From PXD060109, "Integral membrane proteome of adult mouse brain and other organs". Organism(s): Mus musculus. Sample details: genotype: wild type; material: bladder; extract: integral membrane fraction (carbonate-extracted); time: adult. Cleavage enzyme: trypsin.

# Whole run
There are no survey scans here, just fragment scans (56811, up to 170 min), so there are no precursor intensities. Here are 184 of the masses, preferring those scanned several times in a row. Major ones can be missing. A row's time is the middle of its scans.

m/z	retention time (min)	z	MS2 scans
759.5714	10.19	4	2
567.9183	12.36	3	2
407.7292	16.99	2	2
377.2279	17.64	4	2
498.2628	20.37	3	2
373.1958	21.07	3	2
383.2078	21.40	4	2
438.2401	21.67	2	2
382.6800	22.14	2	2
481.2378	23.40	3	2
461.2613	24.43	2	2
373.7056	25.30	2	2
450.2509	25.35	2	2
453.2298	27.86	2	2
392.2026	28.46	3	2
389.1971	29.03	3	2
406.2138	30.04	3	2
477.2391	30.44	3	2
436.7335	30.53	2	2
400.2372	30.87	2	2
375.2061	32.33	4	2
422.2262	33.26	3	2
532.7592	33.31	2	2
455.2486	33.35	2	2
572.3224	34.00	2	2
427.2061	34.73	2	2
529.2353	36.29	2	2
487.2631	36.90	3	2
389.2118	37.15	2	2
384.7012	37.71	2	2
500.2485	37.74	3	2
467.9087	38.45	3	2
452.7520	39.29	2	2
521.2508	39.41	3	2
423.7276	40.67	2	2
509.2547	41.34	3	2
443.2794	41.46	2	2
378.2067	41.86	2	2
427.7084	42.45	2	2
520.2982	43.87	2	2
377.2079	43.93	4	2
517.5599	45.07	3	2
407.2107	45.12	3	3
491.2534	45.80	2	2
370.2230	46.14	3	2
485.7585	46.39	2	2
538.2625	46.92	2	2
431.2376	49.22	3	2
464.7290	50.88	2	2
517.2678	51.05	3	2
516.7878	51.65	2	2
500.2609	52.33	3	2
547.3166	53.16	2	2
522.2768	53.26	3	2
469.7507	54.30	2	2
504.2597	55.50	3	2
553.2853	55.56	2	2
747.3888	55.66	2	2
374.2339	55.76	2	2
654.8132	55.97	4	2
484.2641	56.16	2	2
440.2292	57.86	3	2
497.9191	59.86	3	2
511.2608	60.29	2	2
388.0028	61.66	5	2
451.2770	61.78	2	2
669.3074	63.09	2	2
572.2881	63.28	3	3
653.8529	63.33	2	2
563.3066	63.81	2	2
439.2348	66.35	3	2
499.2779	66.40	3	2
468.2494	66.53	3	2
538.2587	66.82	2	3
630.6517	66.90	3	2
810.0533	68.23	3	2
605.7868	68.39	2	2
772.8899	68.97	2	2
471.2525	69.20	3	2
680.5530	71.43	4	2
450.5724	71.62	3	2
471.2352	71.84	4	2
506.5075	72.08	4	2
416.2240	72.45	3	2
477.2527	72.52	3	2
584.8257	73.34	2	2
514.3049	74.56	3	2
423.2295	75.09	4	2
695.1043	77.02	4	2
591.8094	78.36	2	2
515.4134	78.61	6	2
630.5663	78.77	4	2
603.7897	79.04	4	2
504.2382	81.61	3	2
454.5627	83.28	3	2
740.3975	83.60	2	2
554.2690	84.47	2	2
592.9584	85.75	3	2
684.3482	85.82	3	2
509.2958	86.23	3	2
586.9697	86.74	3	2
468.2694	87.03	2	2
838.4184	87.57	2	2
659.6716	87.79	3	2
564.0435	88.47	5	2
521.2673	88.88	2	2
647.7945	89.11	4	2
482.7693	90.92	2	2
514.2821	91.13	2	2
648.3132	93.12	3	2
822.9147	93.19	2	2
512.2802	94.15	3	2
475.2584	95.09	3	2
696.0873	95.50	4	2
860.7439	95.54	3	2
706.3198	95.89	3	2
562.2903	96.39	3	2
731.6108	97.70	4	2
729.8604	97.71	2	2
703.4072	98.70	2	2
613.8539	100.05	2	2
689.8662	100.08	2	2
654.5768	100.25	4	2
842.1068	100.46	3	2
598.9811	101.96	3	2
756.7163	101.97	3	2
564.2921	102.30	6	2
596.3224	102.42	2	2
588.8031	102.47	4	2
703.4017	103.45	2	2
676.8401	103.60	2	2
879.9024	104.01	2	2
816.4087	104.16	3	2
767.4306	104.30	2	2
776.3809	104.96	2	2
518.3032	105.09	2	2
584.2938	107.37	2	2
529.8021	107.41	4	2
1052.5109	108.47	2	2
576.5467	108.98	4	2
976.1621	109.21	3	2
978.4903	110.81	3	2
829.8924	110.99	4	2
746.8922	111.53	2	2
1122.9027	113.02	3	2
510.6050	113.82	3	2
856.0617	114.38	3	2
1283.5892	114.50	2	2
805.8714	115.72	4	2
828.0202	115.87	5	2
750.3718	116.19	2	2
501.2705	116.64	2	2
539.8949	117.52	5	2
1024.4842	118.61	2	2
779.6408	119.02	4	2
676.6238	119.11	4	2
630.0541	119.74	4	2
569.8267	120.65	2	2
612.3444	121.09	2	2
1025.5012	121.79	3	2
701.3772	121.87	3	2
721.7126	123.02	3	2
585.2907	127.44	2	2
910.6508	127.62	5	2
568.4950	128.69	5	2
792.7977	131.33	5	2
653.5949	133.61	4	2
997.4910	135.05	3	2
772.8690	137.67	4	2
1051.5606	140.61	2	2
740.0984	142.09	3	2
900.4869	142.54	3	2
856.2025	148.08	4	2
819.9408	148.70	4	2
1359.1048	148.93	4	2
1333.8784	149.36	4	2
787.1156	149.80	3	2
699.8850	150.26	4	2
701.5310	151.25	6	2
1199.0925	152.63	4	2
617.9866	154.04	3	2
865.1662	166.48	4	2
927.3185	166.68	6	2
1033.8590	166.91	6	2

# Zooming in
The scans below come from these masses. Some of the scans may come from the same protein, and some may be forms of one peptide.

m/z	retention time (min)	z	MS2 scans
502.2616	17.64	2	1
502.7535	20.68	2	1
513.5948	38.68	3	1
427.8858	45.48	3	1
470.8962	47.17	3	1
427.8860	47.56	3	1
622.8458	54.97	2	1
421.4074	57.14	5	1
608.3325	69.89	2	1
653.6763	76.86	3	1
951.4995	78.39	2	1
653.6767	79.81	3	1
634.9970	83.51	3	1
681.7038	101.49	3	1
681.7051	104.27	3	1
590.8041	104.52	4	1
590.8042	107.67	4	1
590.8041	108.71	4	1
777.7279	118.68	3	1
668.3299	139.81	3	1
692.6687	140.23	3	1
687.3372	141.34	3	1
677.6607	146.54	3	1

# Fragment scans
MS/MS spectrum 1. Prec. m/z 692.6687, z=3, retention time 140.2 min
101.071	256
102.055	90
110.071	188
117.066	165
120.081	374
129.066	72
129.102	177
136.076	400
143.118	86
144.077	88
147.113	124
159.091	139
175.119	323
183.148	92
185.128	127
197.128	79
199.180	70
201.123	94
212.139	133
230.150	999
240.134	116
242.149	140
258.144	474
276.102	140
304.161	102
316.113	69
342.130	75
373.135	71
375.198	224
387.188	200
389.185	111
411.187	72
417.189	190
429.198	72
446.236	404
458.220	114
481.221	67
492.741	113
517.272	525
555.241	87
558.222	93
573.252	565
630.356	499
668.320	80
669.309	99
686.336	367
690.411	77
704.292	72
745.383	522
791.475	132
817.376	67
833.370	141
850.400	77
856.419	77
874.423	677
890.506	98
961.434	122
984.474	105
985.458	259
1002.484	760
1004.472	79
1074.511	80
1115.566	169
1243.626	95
Sequences that fit:
1. [Carbamidomethyl]-SLEADLM[Oxidation]QLQEDLAAAER: 0.60
2. SLE[Carbamidomethyl]ADLM[Oxidation]QLQEDLAAAER: 0.05
Localization is not certain.
Protein: Myosin-11 (Myh11, O08638), if the peptide is right
Ion assignments, assuming the first:
imm Q 101.071
imm E 102.055
a1 117.066
y1 175.119
internal-LA 185.128
a2 230.150
b2-H2O 240.134
internal-QL 242.149
b2 258.144
internal-M[Oxidation]Q 276.102
y2 304.161
internal-EAD 316.113
internal-QED 373.135
y3 375.198
b3 387.188
internal-LM[Oxidation]Q 389.185
y8-NH3++ 429.198
y4 446.236
b4 458.220
y9-H2O++ 492.741
y5 517.272
b5-H2O 555.241
b5 573.252
y6 630.356
b6-H2O 668.320
b6 686.336
y7 745.383
b7 833.370
y8-H2O 856.419
y8 874.423
b8 961.434
y9-H2O 984.474
y9-NH3 985.458
y9 1002.484
b9 1074.511
y10 1115.566
y11 1243.626

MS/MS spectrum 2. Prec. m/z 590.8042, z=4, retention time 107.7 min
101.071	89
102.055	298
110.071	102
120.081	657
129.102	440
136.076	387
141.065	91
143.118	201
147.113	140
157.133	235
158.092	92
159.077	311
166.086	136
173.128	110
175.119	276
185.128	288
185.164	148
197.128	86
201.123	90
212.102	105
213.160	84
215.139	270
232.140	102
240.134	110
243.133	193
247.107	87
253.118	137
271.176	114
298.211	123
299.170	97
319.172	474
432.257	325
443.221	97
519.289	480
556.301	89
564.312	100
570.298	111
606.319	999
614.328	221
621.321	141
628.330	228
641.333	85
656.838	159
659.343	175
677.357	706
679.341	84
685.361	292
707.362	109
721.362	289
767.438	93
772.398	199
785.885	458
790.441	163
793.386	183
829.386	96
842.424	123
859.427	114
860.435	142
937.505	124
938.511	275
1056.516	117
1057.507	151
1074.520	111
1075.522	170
Sequences that fit:
1. KQADLEK[Carbamidomethyl]EELAEELASSLSGR: 0.25
2. KQADLEKEE[Carbamidomethyl]LAEELASSLSGR: 0.20
3. KQADLEKE[Carbamidomethyl]ELAEELASSLSGR: 0.20
Localization is not certain.
Protein: Myosin-11 (Myh11, O08638), if the peptide is right
Ion assignments, assuming the first:
imm Q 101.071
imm E 102.055
b2-H2O++ 120.081
internal-AS-H2O 141.065
internal-LA-CO 157.133
y1-NH3 158.092
internal-AS 159.077
internal-SL-CO 173.128
y1 175.119
internal-LA 185.128
internal-SL 201.123
internal-LE-CO 215.139
y2 232.140
b2-NH3 240.134
internal-LE 243.133
y3 319.172
y4 432.257
b4 443.221
y5 519.289
y6 606.319
b10++ 621.321
b11++ 656.838
y7-H2O 659.343
y7 677.357
b12++ 721.362
b13++ 785.885
y8 790.441
b14++ 842.424
b19-NH3++ 1056.516

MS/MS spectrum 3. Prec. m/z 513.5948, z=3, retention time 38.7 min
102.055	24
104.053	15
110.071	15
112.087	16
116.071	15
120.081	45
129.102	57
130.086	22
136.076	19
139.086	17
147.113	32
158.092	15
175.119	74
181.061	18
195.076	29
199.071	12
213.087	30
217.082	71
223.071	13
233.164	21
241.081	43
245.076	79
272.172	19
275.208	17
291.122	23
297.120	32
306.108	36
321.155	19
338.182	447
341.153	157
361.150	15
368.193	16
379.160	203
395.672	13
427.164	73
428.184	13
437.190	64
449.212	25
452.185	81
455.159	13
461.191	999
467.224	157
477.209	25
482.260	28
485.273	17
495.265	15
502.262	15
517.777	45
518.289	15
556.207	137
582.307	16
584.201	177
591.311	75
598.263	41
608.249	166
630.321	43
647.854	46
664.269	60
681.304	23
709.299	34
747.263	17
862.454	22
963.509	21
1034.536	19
Sequences that fit:
1. DEIFATSKENEKK: 0.90
Protein: Myosin-11 (Myh11, O08638)
Ion assignments:
imm E 102.055
imm F 120.081
y1-H2O 129.102
y1-NH3 130.086
y1 147.113
a2 217.082
b2 245.076
y2 275.208
y8++ 482.260
y9++ 517.777
y4 518.289
y10-H2O++ 582.307
y10++ 591.311
y11++ 647.854
y7 862.454
y8 963.509
y9 1034.536

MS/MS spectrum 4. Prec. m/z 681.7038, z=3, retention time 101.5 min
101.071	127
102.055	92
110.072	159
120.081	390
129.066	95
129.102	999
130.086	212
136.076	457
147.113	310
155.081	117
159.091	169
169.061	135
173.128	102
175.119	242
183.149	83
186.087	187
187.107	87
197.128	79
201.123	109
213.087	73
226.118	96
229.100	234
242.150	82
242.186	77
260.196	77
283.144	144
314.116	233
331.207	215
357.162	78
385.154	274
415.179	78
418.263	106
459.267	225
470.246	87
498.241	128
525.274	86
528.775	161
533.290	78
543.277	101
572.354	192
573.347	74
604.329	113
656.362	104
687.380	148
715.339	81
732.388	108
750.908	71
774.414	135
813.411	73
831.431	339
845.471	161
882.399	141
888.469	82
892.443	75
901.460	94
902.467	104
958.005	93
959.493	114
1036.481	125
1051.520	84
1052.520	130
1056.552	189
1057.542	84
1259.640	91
Sequences that fit:
1. KLEGDLKD[Carbamidomethyl]LELQADSAIK: 0.40
2. KLEGDLKDLE[Carbamidomethyl]LQADSAIK: 0.30
Localization is not certain.
Protein: Myosin-11 (Myh11, O08638), if the peptide is right
Ion assignments, assuming the first:
imm Q 101.071
imm E 102.055
y1-H2O 129.102
y1-NH3 130.086
y1 147.113
y4-NH3++ 201.123
b2 242.186
y2 260.196
internal-D[Carbamidomethyl]LE 415.179
y4 418.263
b8-NH3++ 470.246
b5-H2O 525.274
y5 533.290
b5 543.277
y6 604.329
b6 656.362
y7 732.388
y13++ 750.908
b14++ 813.411
y8 845.471
b16++ 892.443
y16++ 901.460
y17++ 958.005
y11 1259.640

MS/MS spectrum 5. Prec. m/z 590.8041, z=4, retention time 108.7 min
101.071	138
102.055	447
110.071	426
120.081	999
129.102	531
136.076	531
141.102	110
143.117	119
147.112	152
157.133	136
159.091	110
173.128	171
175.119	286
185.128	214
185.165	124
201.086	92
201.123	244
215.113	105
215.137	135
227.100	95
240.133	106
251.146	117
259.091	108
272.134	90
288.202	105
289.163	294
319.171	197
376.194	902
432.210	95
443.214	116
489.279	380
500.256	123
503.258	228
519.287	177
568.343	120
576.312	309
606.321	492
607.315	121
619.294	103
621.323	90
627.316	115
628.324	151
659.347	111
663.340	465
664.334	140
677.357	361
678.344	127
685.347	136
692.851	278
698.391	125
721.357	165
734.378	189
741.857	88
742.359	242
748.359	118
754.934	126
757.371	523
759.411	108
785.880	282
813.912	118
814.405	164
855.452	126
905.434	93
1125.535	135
Sequences that fit: no confident match

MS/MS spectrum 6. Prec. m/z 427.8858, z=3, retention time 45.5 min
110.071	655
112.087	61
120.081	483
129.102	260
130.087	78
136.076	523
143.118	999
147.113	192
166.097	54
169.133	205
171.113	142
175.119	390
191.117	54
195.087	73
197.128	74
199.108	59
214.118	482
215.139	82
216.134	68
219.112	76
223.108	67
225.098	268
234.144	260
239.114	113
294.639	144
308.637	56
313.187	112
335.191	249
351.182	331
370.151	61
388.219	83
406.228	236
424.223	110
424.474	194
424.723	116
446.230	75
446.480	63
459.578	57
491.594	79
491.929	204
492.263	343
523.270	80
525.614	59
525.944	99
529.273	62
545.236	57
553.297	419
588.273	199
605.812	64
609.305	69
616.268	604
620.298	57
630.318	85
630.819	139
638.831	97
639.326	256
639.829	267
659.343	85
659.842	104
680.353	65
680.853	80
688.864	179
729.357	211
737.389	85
Sequences that fit:
1. ASRD[Carbamidomethyl]EIFATSK: 0.30
2. ASRDE[Carbamidomethyl]IFATSK: 0.30
3. [Carbamidomethyl]-ASRDEIFATSK: 0.10
Localization is not certain.
Protein: Myosin-11 (Myh11, O08638), if the peptide is right
Ion assignments, assuming the first:
imm R-NH3 112.087
imm F 120.081
y1-H2O 129.102
y1-NH3 130.087
y1 147.113
y2-H2O 216.134
y2 234.144
b5++ 308.637
y3 335.191
y4-H2O 388.219
y4 406.228
y5 553.297
a5 588.273
b5 616.268
b6 729.357

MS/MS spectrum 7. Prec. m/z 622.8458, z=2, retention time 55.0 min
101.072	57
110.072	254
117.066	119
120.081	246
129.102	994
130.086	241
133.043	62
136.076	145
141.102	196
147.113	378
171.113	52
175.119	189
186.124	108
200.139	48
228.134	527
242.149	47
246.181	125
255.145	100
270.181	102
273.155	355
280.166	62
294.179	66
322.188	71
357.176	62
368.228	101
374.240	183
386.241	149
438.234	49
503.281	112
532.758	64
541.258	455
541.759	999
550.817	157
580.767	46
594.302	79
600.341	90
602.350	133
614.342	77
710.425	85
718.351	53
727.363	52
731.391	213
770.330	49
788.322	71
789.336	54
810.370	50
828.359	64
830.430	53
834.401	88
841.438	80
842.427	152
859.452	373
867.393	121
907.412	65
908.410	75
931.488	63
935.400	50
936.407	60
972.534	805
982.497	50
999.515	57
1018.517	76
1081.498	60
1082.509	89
Sequences that fit:
1. [Carbamidomethyl]-SKLQEVEGAVK: 0.85
Protein: Myosin-11 (Myh11, O08638)
Ion assignments:
imm Q 101.072
a1 117.066
y1-H2O 129.102
y1-NH3 130.086
y1 147.113
internal-GAV 228.134
y2 246.181
b2-H2O 255.145
b2 273.155
internal-QEV 357.176
b3-H2O 368.228
y4 374.240
b3 386.241
y5 503.281
y10++ 550.817
y6 602.350
y7 731.391
y8-H2O 841.438
y8-NH3 842.427
y8 859.452
y9 972.534
b9 999.515

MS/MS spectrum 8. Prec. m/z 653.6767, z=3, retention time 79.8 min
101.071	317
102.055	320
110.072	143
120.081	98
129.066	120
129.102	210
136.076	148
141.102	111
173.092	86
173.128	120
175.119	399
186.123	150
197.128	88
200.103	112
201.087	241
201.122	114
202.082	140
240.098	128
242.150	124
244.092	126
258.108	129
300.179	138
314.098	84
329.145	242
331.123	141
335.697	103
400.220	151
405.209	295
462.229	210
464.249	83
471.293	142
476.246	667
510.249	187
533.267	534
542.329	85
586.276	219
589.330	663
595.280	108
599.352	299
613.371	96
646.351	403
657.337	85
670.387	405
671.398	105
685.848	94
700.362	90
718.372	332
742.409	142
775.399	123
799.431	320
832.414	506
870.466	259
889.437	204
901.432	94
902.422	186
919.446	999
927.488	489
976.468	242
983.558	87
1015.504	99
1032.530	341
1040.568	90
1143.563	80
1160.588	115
Sequences that fit:
1. [Carbamidomethyl]-KATLQAEQLSNELATER: 0.45
2. K[Carbamidomethyl]ATLQAEQLSNELATER: 0.40
Localization is not certain.
Protein: Myosin-11 (Myh11, O08638)
Ion assignments, assuming the first:
imm Q 101.071
imm E 102.055
b2-H2O++ 120.081
internal-AT 173.092
internal-LS-CO 173.128
y1 175.119
b1 186.123
internal-QA 200.103
internal-AE 201.087
internal-LS 201.122
internal-SN 202.082
internal-EQ-H2O 240.098
internal-LQ 242.150
internal-NE 244.092
internal-EQ 258.108
b5++ 300.179
internal-QAE 329.145
internal-SNE 331.123
b6++ 335.697
b7++ 400.220
y3 405.209
b8++ 464.249
b4 471.293
y4 476.246
y5 589.330
b5 599.352
b6 670.387
b12++ 685.848
y6-H2O 700.362
y6 718.372
b7 799.431
y7 832.414
y8-H2O 901.432
y8-NH3 902.422
y8 919.446
b8 927.488
y9-NH3 1015.504
y9 1032.530
b9 1040.568
y10-NH3 1143.563
y10 1160.588

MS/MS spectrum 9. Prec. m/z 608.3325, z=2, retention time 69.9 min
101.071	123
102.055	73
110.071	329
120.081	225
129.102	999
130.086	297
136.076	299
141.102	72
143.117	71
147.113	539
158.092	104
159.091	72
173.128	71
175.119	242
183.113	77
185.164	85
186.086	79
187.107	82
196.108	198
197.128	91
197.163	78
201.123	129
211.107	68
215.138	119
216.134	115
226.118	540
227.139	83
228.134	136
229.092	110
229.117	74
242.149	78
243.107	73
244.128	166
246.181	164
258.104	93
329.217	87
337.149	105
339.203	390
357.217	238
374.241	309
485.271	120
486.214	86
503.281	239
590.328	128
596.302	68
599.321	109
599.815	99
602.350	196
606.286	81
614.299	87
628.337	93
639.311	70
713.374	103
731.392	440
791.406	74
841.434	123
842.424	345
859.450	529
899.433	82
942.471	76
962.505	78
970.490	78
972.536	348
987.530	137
Against scan 7, this peptide measures about 29.03 Da lighter. Shared peaks include that scan's y1, y2, y4, y5, y6, y7, y8 and y9. Moved by the same mass: that scan's b2 to 244.128, b3 to 357.217, b9 to 970.490.
Sequences that fit:
1. [Formyl]-SKLQEVEGAVK: 0.85
Protein: Myosin-11 (Myh11, O08638)
Ion assignments:
imm Q 101.071
imm E 102.055
y1-H2O 129.102
y1-NH3 130.086
y1 147.113
internal-EV-CO 201.123
internal-EV-H2O 211.107
a2 216.134
b2-H2O 226.118
internal-GAV 228.134
internal-EV 229.117
internal-LQ 242.149
b2 244.128
y2 246.181
a3 329.217
b3-H2O 339.203
b3 357.217
y4 374.241
b4 485.271
y5 503.281
b5-H2O 596.302
p-H2O++ 599.321
p-NH3++ 599.815
y6 602.350
y7 731.392
y8-H2O 841.434
b7 842.424
y8 859.450
b9 970.490
y9 972.536

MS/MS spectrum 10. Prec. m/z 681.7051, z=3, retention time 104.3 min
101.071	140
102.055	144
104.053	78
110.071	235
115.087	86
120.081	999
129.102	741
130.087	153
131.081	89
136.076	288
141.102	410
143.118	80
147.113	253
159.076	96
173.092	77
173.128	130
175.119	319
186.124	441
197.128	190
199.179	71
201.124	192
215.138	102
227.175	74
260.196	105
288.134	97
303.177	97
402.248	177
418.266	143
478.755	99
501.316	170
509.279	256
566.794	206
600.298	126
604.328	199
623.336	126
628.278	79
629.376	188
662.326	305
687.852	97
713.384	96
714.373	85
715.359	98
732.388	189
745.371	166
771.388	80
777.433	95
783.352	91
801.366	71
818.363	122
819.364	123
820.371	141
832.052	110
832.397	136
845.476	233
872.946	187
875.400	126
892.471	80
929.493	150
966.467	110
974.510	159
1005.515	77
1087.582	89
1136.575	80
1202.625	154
Sequences that fit:
1. [Carbamidomethyl]-KLEGDLKDLELQADSAIK: 0.60
2. K[Carbamidomethyl]LEGDLKDLELQADSAIK: 0.25
Localization is not certain.
Protein: Myosin-11 (Myh11, O08638)
Ion assignments, assuming the first:
imm Q 101.071
imm E 102.055
y1-H2O 129.102
y1-NH3 130.087
b2-H2O++ 141.102
y1 147.113
b1 186.124
y4-NH3++ 201.124
y2 260.196
y4 418.266
b8++ 478.755
b5 600.298
y6 604.328
b6 713.384
y7-H2O 714.373
y7-NH3 715.359
y7 732.388
y8 845.476
y16++ 872.946
y17++ 929.493
y9 974.510
y11 1202.625

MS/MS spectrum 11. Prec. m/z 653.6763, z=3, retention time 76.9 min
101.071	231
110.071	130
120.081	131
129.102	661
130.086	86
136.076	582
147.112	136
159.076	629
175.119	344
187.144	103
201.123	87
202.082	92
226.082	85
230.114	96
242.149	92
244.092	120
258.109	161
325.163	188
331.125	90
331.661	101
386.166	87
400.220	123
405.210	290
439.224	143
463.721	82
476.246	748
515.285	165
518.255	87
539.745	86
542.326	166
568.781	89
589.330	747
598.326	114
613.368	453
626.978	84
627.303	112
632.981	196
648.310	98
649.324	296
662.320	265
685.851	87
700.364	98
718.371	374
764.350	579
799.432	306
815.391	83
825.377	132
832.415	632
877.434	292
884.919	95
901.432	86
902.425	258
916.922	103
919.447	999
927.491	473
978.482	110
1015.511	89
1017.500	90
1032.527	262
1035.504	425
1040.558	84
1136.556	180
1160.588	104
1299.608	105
Sequences that fit:
1. KATLQAE[Carbamidomethyl]QLSNELATER: 0.90
Protein: Myosin-11 (Myh11, O08638)
Ion assignments:
imm Q 101.071
y1 175.119
internal-LS 201.123
internal-SN 202.082
internal-NE-H2O 226.082
y4-NH3++ 230.114
internal-LQ 242.149
internal-NE 244.092
internal-AE[Carbamidomethyl] 258.109
internal-SNE 331.125
internal-QAE[Carbamidomethyl] 386.166
b7++ 400.220
y3 405.210
y4 476.246
b5 542.326
y5 589.330
b6 613.368
b12++ 685.851
y6-H2O 700.364
y6 718.371
b7 799.432
y7-NH3 815.391
y7 832.415
y8-H2O 901.432
y8-NH3 902.425
y8 919.447
b8 927.491
y9-NH3 1015.511
y9 1032.527
y10 1160.588

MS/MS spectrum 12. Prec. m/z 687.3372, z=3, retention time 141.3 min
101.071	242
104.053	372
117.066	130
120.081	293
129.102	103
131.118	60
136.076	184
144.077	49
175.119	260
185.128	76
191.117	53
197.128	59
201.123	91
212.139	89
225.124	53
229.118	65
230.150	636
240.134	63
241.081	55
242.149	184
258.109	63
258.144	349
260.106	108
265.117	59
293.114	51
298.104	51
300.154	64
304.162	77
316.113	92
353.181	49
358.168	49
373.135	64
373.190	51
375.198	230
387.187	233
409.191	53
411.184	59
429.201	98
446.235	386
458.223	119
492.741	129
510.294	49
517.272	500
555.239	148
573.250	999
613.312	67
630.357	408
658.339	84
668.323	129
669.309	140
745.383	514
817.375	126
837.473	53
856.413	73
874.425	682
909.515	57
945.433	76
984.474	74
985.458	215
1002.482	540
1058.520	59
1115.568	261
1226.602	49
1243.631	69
Sequences that fit:
1. [Carbamidomethyl]-SLEADLMQLQEDLAAAER: 0.65
Protein: Myosin-11 (Myh11, O08638), if the peptide is right
Ion assignments:
imm Q 101.071
imm M 104.053
a1 117.066
y1 175.119
internal-LA 185.128
internal-DL-CO 201.123
internal-DL 229.118
a2 230.150
b2-H2O 240.134
internal-QL 242.149
internal-QE 258.109
b2 258.144
internal-MQ 260.106
internal-EAD-H2O 298.104
internal-ADL 300.154
y2 304.162
internal-EAD 316.113
y3-NH3 358.168
internal-QED 373.135
internal-LMQ 373.190
y3 375.198
b3 387.187
y8-NH3++ 429.201
y4 446.235
b4 458.223
y9-H2O++ 492.741
y5 517.272
b5-H2O 555.239
b5 573.250
y11-H2O++ 613.312
y6 630.357
b6-H2O 668.323
y7 745.383
b7 817.375
y8-H2O 856.413
y8 874.425
b8 945.433
y9-H2O 984.474
y9-NH3 985.458
y9 1002.482
b9 1058.520
y10 1115.568
y11-NH3 1226.602
y11 1243.631

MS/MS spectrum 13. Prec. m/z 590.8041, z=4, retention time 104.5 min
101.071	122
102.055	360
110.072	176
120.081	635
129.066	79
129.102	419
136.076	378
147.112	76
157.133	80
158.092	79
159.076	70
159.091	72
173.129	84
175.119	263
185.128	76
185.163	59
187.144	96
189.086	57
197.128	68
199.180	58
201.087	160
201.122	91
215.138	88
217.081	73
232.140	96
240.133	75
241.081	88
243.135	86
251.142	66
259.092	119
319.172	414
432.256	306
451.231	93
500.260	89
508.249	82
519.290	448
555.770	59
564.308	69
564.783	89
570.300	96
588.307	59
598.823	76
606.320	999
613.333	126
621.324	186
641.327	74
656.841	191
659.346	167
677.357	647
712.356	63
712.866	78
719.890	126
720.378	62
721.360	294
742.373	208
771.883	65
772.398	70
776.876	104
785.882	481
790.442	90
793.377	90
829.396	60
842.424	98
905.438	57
Sequences that fit:
1. KQAD[Carbamidomethyl]LEKEELAEELASSLSGR: 0.65
Protein: Myosin-11 (Myh11, O08638), if the peptide is right
Ion assignments:
imm Q 101.071
imm E 102.055
b2-H2O++ 120.081
internal-LA-CO 157.133
y1-NH3 158.092
internal-AS 159.076
internal-SL-CO 173.129
y1 175.119
internal-LA 185.128
internal-AE 201.087
internal-SL 201.122
internal-LE-CO 215.138
y2 232.140
b2-NH3 240.133
internal-EE-H2O 241.081
internal-LE 243.135
y5-H2O++ 251.142
internal-EE 259.092
y3 319.172
y4 432.256
b8++ 500.260
y5 519.290
b9-H2O++ 555.770
b9++ 564.783
y6-H2O 588.307
y6 606.320
b5 613.333
b10++ 621.324
b11++ 656.841
y7-H2O 659.346
y7 677.357
b12-H2O++ 712.356
b12++ 721.360
b6 742.373
b13-H2O++ 776.876
b13++ 785.882
y8 790.442
b14++ 842.424

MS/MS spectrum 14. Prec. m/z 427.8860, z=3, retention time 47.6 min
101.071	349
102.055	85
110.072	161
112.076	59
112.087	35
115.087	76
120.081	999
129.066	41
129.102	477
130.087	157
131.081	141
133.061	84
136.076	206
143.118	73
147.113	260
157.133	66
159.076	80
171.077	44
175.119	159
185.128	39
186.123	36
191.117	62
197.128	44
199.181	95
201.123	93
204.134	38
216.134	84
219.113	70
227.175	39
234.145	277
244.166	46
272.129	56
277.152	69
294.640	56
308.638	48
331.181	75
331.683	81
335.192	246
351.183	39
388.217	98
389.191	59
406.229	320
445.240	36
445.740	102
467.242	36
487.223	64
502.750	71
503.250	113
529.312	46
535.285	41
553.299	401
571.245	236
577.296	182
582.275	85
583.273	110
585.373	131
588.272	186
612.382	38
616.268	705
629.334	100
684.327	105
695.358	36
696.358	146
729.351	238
Sequences that fit:
1. [Carbamidomethyl]-ASRDEIFATSK: 0.80
2. ASRD[Carbamidomethyl]EIFATSK: 0.05
Localization is not certain.
Protein: Myosin-11 (Myh11, O08638)
Ion assignments, assuming the first:
a1 101.071
imm E 102.055
imm R-NH3 112.087
imm F 120.081
b1 129.066
y1-H2O 129.102
y1-NH3 130.087
y1 147.113
internal-FA-CO 191.117
y2-H2O 216.134
internal-FA 219.113
y2 234.145
y5++ 277.152
b5++ 308.638
y3 335.192
y4-H2O 388.217
y4 406.229
b4 487.223
y5-H2O 535.285
y5 553.299
y10++ 577.296
a5 588.272
b5 616.268
b6 729.351

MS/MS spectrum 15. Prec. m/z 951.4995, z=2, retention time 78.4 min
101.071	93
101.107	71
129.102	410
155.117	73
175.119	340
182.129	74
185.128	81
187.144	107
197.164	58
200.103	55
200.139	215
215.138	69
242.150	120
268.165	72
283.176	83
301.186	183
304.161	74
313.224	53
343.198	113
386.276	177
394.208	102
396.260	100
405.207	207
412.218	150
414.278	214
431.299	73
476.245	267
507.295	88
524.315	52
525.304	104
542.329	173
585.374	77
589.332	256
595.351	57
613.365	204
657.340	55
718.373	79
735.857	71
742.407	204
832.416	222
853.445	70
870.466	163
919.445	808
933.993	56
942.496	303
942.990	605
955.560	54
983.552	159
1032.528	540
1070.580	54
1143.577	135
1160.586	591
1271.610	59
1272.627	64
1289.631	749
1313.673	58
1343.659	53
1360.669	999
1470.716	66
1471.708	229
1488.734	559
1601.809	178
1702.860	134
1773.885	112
Compared with scan 11, this peptide measures about 57.02 Da lighter. Recurring here: scan 11's y3, y4, y5, y6, y7, y8, y9 and y10. Shifted by that mass, divided by the ion's charge: scan 11's b7 to 742.407, b8 to 870.466, b12++ to 657.340.
Sequences that fit:
1. KATLQAEQLSNELATER: 0.99
Protein: Myosin-11 (Myh11, O08638)
Ion assignments:
imm Q 101.071
a1 101.107
y1 175.119
b2-H2O 182.129
internal-LA 185.128
internal-TL-CO 187.144
internal-QA 200.103
b2 200.139
internal-TL 215.138
internal-LQ 242.150
b3-H2O 283.176
b3 301.186
y2 304.161
internal-TLQ 343.198
b4-H2O 396.260
y3 405.207
y4 476.245
b5-H2O 524.315
b5-NH3 525.304
b5 542.329
a6 585.374
y5 589.332
b6-H2O 595.351
b6 613.365
b12++ 657.340
y6 718.373
y13-H2O++ 735.857
b7 742.407
y7 832.416
b8-NH3 853.445
b8 870.466
y8 919.445
p-H2O++ 942.496
p-NH3++ 942.990
a9 955.560
b9 983.552
y9 1032.528
b10 1070.580
y10 1160.586
y11-H2O 1271.610
y11 1289.631
b12 1313.673
y12 1360.669
y13-H2O 1470.716
y13-NH3 1471.708
y13 1488.734
y14 1601.809
y15 1702.860
y16 1773.885

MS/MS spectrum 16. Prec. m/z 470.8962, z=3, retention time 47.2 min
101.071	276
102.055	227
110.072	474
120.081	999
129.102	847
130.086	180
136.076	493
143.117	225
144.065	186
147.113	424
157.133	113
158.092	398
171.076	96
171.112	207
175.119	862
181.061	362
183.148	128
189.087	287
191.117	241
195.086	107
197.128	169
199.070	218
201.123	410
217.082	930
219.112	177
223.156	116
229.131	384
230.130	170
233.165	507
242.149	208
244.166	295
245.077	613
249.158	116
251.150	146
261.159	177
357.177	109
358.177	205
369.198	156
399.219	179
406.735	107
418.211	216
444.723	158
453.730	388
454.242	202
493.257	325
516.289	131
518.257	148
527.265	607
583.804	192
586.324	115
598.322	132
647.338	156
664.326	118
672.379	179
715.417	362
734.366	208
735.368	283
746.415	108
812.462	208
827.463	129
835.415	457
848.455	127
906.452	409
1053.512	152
Against scan 3, the neutral mass is about 128.10 Da lighter. Shared peaks include that scan's b2 and y1. Shifted by that mass, divided by the ion's charge: scan 3's y7 to 734.366 (y6 here), y8 to 835.415 (y7 here), y8++ to 418.211 (y7++ here), y9 to 906.452 (y8 here), y9++ to 453.730 (y8++ here).
Sequences that fit:
1. DEIFATSKENEK: 0.99
Protein: Myosin-11 (Myh11, O08638)
Ion assignments:
imm E 102.055
imm F 120.081
y1-H2O 129.102
y1-NH3 130.086
y1 147.113
a2 217.082
b2 245.077
y7++ 418.211
y8-H2O++ 444.723
y8++ 453.730
y9-H2O++ 518.257
y9++ 527.265
y10++ 583.804
y5 647.338
y6 734.366
y7 835.415
y8 906.452
y9 1053.512

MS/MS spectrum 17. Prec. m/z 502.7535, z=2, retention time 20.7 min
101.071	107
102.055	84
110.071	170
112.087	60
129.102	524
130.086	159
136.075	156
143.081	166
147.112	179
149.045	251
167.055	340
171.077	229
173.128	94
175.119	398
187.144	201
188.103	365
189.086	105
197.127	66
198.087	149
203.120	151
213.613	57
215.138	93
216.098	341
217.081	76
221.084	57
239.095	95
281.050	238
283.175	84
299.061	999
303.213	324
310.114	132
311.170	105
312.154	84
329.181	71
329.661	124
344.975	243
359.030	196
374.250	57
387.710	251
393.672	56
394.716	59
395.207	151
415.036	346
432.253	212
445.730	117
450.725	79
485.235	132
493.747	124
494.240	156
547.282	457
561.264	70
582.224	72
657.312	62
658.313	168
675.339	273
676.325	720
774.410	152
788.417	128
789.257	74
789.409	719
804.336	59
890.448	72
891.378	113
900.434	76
Sequences that fit:
1. NTLQ[Deamidated]DEKR: 0.99
Protein: Myosin-11 (Myh11, O08638)
Ion assignments:
imm E 102.055
imm R-NH3 112.087
y1 175.119
a2 188.103
b2-H2O 198.087
b2 216.098
y2 303.213
b3-H2O 311.170
b3-NH3 312.154
b3 329.181
y5-H2O++ 329.661
y6++ 395.207
y3 432.253
y7++ 445.730
p-H2O++ 493.747
p-NH3++ 494.240
y4 547.282
y5-H2O 658.313
y5 676.325
y6 789.409
y7 890.448

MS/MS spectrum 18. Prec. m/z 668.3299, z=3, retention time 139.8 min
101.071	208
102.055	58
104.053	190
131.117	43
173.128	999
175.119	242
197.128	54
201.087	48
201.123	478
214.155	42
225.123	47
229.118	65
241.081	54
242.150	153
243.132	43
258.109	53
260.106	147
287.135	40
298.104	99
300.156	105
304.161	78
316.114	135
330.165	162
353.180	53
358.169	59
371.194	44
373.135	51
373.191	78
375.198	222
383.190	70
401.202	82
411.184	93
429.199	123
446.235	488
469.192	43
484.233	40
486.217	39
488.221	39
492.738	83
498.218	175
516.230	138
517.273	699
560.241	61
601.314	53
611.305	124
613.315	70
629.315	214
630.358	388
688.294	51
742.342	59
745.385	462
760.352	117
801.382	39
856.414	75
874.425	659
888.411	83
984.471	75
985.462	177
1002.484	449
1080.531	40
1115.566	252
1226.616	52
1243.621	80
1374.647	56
Sequences that fit:
1. SLEADLMQLQEDLAAAER: 0.99
Protein: Myosin-11 (Myh11, O08638)
Ion assignments:
imm Q 101.071
imm E 102.055
imm M 104.053
a2 173.128
y1 175.119
internal-EA 201.087
b2 201.123
internal-QL-CO 214.155
internal-LE-H2O 225.123
internal-DL 229.118
internal-QL 242.150
internal-LE 243.132
internal-QE 258.109
internal-MQ 260.106
y2-NH3 287.135
internal-EAD-H2O 298.104
internal-ADL 300.156
y2 304.161
internal-EAD 316.114
b3 330.165
internal-LQE-H2O 353.180
y3-NH3 358.169
internal-LQE 371.194
internal-QED 373.135
y7++ 373.191
y3 375.198
b4-H2O 383.190
b4 401.202
y8-NH3++ 429.199
y4 446.235
internal-LQED 486.217
y9-H2O++ 492.738
b5-H2O 498.218
b5 516.230
y5 517.273
a6 601.314
b6-H2O 611.305
y11-H2O++ 613.315
b6 629.315
y6 630.358
b7-H2O 742.342
y7 745.385
b7 760.352
y8-H2O 856.414
y8 874.425
b8 888.411
b9-NH3 984.471
y9-NH3 985.462
y9 1002.484
y10 1115.566
y11 1243.621

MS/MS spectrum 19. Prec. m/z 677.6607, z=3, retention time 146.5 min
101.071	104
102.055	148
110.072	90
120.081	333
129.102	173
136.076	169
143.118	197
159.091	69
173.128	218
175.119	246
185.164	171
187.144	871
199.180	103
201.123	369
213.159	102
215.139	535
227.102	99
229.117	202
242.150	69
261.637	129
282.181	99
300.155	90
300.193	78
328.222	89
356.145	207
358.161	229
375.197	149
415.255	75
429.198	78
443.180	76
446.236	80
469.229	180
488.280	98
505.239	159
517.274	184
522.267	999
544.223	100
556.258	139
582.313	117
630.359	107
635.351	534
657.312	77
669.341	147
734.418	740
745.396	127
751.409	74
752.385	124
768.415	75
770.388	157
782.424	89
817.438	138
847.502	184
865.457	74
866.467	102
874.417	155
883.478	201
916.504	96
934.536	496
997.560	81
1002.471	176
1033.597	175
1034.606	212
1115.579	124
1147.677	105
Against scan 18, the neutral mass is about 27.99 Da heavier. Shared peaks include that scan's y3, y4, y5, y6, y7, y8, y9 and y10. Shifted by that mass: scan 18's b2 to 229.117, b3 to 358.161, b4 to 429.198, b5 to 544.223, b6 to 657.312.
Sequences that fit:
1. [Formyl]-SLEADLMQLQEDLAAAER: 0.65
2. S[Formyl]LEADLMQLQEDLAAAER: 0.20
Localization is not certain.
Protein: Myosin-11 (Myh11, O08638)
Ion assignments, assuming the first:
imm Q 101.071
imm E 102.055
y1 175.119
a2 201.123
b2 229.117
b3 358.161
y3 375.197
b4 429.198
y4 446.236
y5 517.274
b5 544.223
y6 630.359
b6 657.312
y7 745.396
y8 874.417
y9 1002.471
y10 1115.579

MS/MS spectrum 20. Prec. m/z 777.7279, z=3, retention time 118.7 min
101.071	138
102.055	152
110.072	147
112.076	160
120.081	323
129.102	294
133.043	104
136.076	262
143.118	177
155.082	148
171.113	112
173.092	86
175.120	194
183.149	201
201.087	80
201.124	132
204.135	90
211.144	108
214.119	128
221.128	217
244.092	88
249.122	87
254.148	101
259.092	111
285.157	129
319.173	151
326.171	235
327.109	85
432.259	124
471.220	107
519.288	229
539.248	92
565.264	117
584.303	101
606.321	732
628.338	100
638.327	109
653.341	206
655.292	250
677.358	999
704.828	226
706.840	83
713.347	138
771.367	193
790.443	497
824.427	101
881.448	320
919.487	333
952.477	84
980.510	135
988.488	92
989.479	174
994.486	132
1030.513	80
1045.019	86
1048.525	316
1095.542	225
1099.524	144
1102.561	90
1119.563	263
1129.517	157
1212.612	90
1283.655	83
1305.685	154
Sequences that fit:
1. K[Formyl]QADLEKEELAEELASSLSGR: 0.50
2. [Formyl]-KQADLEKEELAEELASSLSGR: 0.25
Localization is not certain.
Protein: Myosin-11 (Myh11, O08638), if the peptide is right
Ion assignments, assuming the first:
imm Q 101.071
imm E 102.055
a1 129.102
internal-AE-CO 173.092
y1 175.120
internal-AE 201.087
internal-SL 201.124
internal-EE 259.092
b2 285.157
y3 319.173
y4 432.259
b4 471.220
y5 519.288
b5 584.303
y6 606.321
y7 677.358
b12++ 706.840
b6 713.347
b13++ 771.367
y8 790.443
y9 919.487
b8-H2O 952.477
y18++ 988.488
y10-H2O 1030.513
y10 1048.525
b9 1099.524
y11 1119.563
b10 1212.612
b11 1283.655

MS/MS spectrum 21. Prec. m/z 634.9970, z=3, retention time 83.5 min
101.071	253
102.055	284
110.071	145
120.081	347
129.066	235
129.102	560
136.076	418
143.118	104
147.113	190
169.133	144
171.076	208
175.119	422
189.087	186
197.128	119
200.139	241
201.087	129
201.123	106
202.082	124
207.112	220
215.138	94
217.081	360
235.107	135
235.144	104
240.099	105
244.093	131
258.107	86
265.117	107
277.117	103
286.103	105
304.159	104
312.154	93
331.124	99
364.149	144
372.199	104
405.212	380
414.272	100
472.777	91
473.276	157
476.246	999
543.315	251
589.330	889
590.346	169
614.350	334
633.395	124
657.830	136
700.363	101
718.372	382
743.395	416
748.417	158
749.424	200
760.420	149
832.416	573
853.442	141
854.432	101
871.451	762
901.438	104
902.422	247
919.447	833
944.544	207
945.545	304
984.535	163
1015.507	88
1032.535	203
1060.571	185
Against scan 15, the neutral mass is about 0.98 Da heavier. Recurring here: that scan's y2, y3, y4, y5, y6, y7, y8 and y9. Moved by the same mass: scan 15's b5 to 543.315, b6 to 614.350, b7 to 743.395, b8 to 871.451, b9 to 984.535.
Sequences that fit:
1. KATLQ[Deamidated]AEQLSNELATER: 0.98
Protein: Myosin-11 (Myh11, O08638)
Ion assignments:
imm Q 101.071
imm E 102.055
y1 175.119
internal-TL-H2O 197.128
b2 200.139
internal-Q[Deamidated]A 201.087
internal-LS 201.123
internal-SN 202.082
internal-TL 215.138
internal-EQ-H2O 240.099
internal-NE 244.093
internal-EQ 258.107
y2 304.159
internal-SNE 331.124
b7++ 372.199
y3 405.212
b4 414.272
y4 476.246
b5 543.315
y5 589.330
b6 614.350
b12++ 657.830
y6-H2O 700.363
y6 718.372
b7 743.395
y7 832.416
b8-H2O 853.442
b8-NH3 854.432
b8 871.451
y8-H2O 901.438
y8-NH3 902.422
y8 919.447
b9 984.535
y9-NH3 1015.507
y9 1032.535

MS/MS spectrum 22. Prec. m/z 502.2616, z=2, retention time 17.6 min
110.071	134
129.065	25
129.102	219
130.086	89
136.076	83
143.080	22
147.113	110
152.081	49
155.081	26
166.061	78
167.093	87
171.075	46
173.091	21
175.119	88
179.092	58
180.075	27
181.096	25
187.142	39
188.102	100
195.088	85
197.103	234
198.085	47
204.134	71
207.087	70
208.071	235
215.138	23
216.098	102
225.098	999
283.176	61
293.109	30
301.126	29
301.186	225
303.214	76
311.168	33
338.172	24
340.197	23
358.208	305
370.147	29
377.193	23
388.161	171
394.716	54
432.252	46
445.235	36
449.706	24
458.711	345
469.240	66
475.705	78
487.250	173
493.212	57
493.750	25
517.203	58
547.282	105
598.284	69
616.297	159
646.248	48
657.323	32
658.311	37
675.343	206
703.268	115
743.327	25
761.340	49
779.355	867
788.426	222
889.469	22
Relative to scan 17, the neutral mass is about 0.98 Da lighter. The peaks in common include scan 17's b2, y1, y2, y3 and y4. Shifted by that mass, divided by the ion's charge: scan 17's y5 to 675.343, y6 to 788.426, y6++ to 394.716, y7 to 889.469, y7++ to 445.235.
Sequences that fit:
1. NTLQDEKR: 0.99
Protein: Myosin-11 (Myh11, O08638)
Ion assignments:
y1 175.119
a2 188.102
b2-H2O 198.085
b2 216.098
a3 301.186
y2 303.214
b3-H2O 311.168
y5++ 338.172
y6++ 394.716
y3 432.252
y7++ 445.235
p-NH3++ 493.750
y4 547.282
y5-H2O 657.323
y5-NH3 658.311
y5 675.343
y6 788.426
y7 889.469
Another precursor seems to contribute: SHYEEGPGK [z=2] - y1 147.113, y2 204.134, b2 225.098, y4 358.208, b3 388.161, y5 487.250, b4 517.203, y6 616.297, b5 646.248, b6 703.268, y7 779.355

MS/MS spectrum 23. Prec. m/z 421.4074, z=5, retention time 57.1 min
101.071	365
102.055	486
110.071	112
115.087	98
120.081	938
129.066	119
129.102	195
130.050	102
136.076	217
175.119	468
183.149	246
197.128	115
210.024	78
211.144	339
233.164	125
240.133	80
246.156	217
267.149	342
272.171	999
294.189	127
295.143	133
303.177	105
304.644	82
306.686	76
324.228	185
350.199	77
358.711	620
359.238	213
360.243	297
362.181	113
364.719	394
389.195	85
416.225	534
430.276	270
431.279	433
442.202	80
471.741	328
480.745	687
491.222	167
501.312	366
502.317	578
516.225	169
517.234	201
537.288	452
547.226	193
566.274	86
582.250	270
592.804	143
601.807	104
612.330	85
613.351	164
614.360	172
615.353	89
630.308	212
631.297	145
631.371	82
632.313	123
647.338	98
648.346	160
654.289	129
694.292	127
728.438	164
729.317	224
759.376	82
Sequences that fit:
1. QLHEYETELEDERKQR: 0.99
Protein: Myosin-11 (Myh11, O08638)
Ion assignments:
a1 101.071
imm E 102.055
imm H 110.071
imm Y 136.076
y1 175.119
y4++ 294.189
y2 303.177
y5-NH3++ 350.199
y5++ 358.711
b3-NH3 362.181
y6++ 416.225
b7-H2O++ 442.202
y7-H2O++ 471.741
y7++ 480.745
b4-NH3 491.222
y8++ 537.288
y9-H2O++ 592.804
y9++ 601.807
b5-NH3 654.289
Another precursor seems to contribute: KEEELQAALAR [z=3] - y2 246.156, y3 359.238, y4 430.276, y5 501.312, b4 516.225

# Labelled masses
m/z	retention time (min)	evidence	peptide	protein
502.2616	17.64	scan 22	NTLQDEKR	Myh11
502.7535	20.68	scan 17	NTLQ[Deamidated]DEKR	Myh11
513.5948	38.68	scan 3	DEIFATSKENEKK	Myh11
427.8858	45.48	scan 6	ASRD[Carbamidomethyl]EIFATSK (only a guess)	Myh11, if the peptide is right
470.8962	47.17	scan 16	DEIFATSKENEK	Myh11
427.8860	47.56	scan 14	[Carbamidomethyl]-ASRDEIFATSK (site uncertain)	Myh11
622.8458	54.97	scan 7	[Carbamidomethyl]-SKLQEVEGAVK	Myh11
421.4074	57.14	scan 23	QLHEYETELEDERKQR	Myh11
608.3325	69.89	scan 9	[Formyl]-SKLQEVEGAVK	Myh11
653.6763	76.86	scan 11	KATLQAE[Carbamidomethyl]QLSNELATER	Myh11
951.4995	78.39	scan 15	KATLQAEQLSNELATER	Myh11
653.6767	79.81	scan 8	[Carbamidomethyl]-KATLQAEQLSNELATER (site uncertain)	Myh11
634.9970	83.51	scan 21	KATLQ[Deamidated]AEQLSNELATER	Myh11
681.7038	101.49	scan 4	KLEGDLKD[Carbamidomethyl]LELQADSAIK (only a guess)	Myh11, if the peptide is right
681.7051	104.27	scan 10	[Carbamidomethyl]-KLEGDLKDLELQADSAIK (site uncertain)	Myh11
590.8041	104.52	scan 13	KQAD[Carbamidomethyl]LEKEELAEELASSLSGR (uncertain)	Myh11, if the peptide is right
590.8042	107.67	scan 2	KQADLEK[Carbamidomethyl]EELAEELASSLSGR (only a guess)	Myh11, if the peptide is right
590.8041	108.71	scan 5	unassigned	-
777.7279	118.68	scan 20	K[Formyl]QADLEKEELAEELASSLSGR (uncertain)	Myh11, if the peptide is right
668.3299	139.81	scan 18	SLEADLMQLQEDLAAAER	Myh11
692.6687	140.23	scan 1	[Carbamidomethyl]-SLEADLM[Oxidation]QLQEDLAAAER (uncertain)	Myh11, if the peptide is right
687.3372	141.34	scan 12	[Carbamidomethyl]-SLEADLMQLQEDLAAAER (uncertain)	Myh11, if the peptide is right
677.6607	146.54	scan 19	[Formyl]-SLEADLMQLQEDLAAAER (site uncertain)	Myh11

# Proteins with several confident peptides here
- Scans 3, 7, 8, 9, 10, 11, 14, 15, 16, 17, 18, 19, 21, 22 and 23: 9 peptides of Myosin-11 (Myh11, O08638). These scans cover residues 1597-1612, 1621-1638, 1666-1681, 1684-1701, 1725-1732, 1761-1777 and 1799-1809 of its 1972 residues. Scans 1, 2, 4, 6, 12, 13 and 20 may belong here too.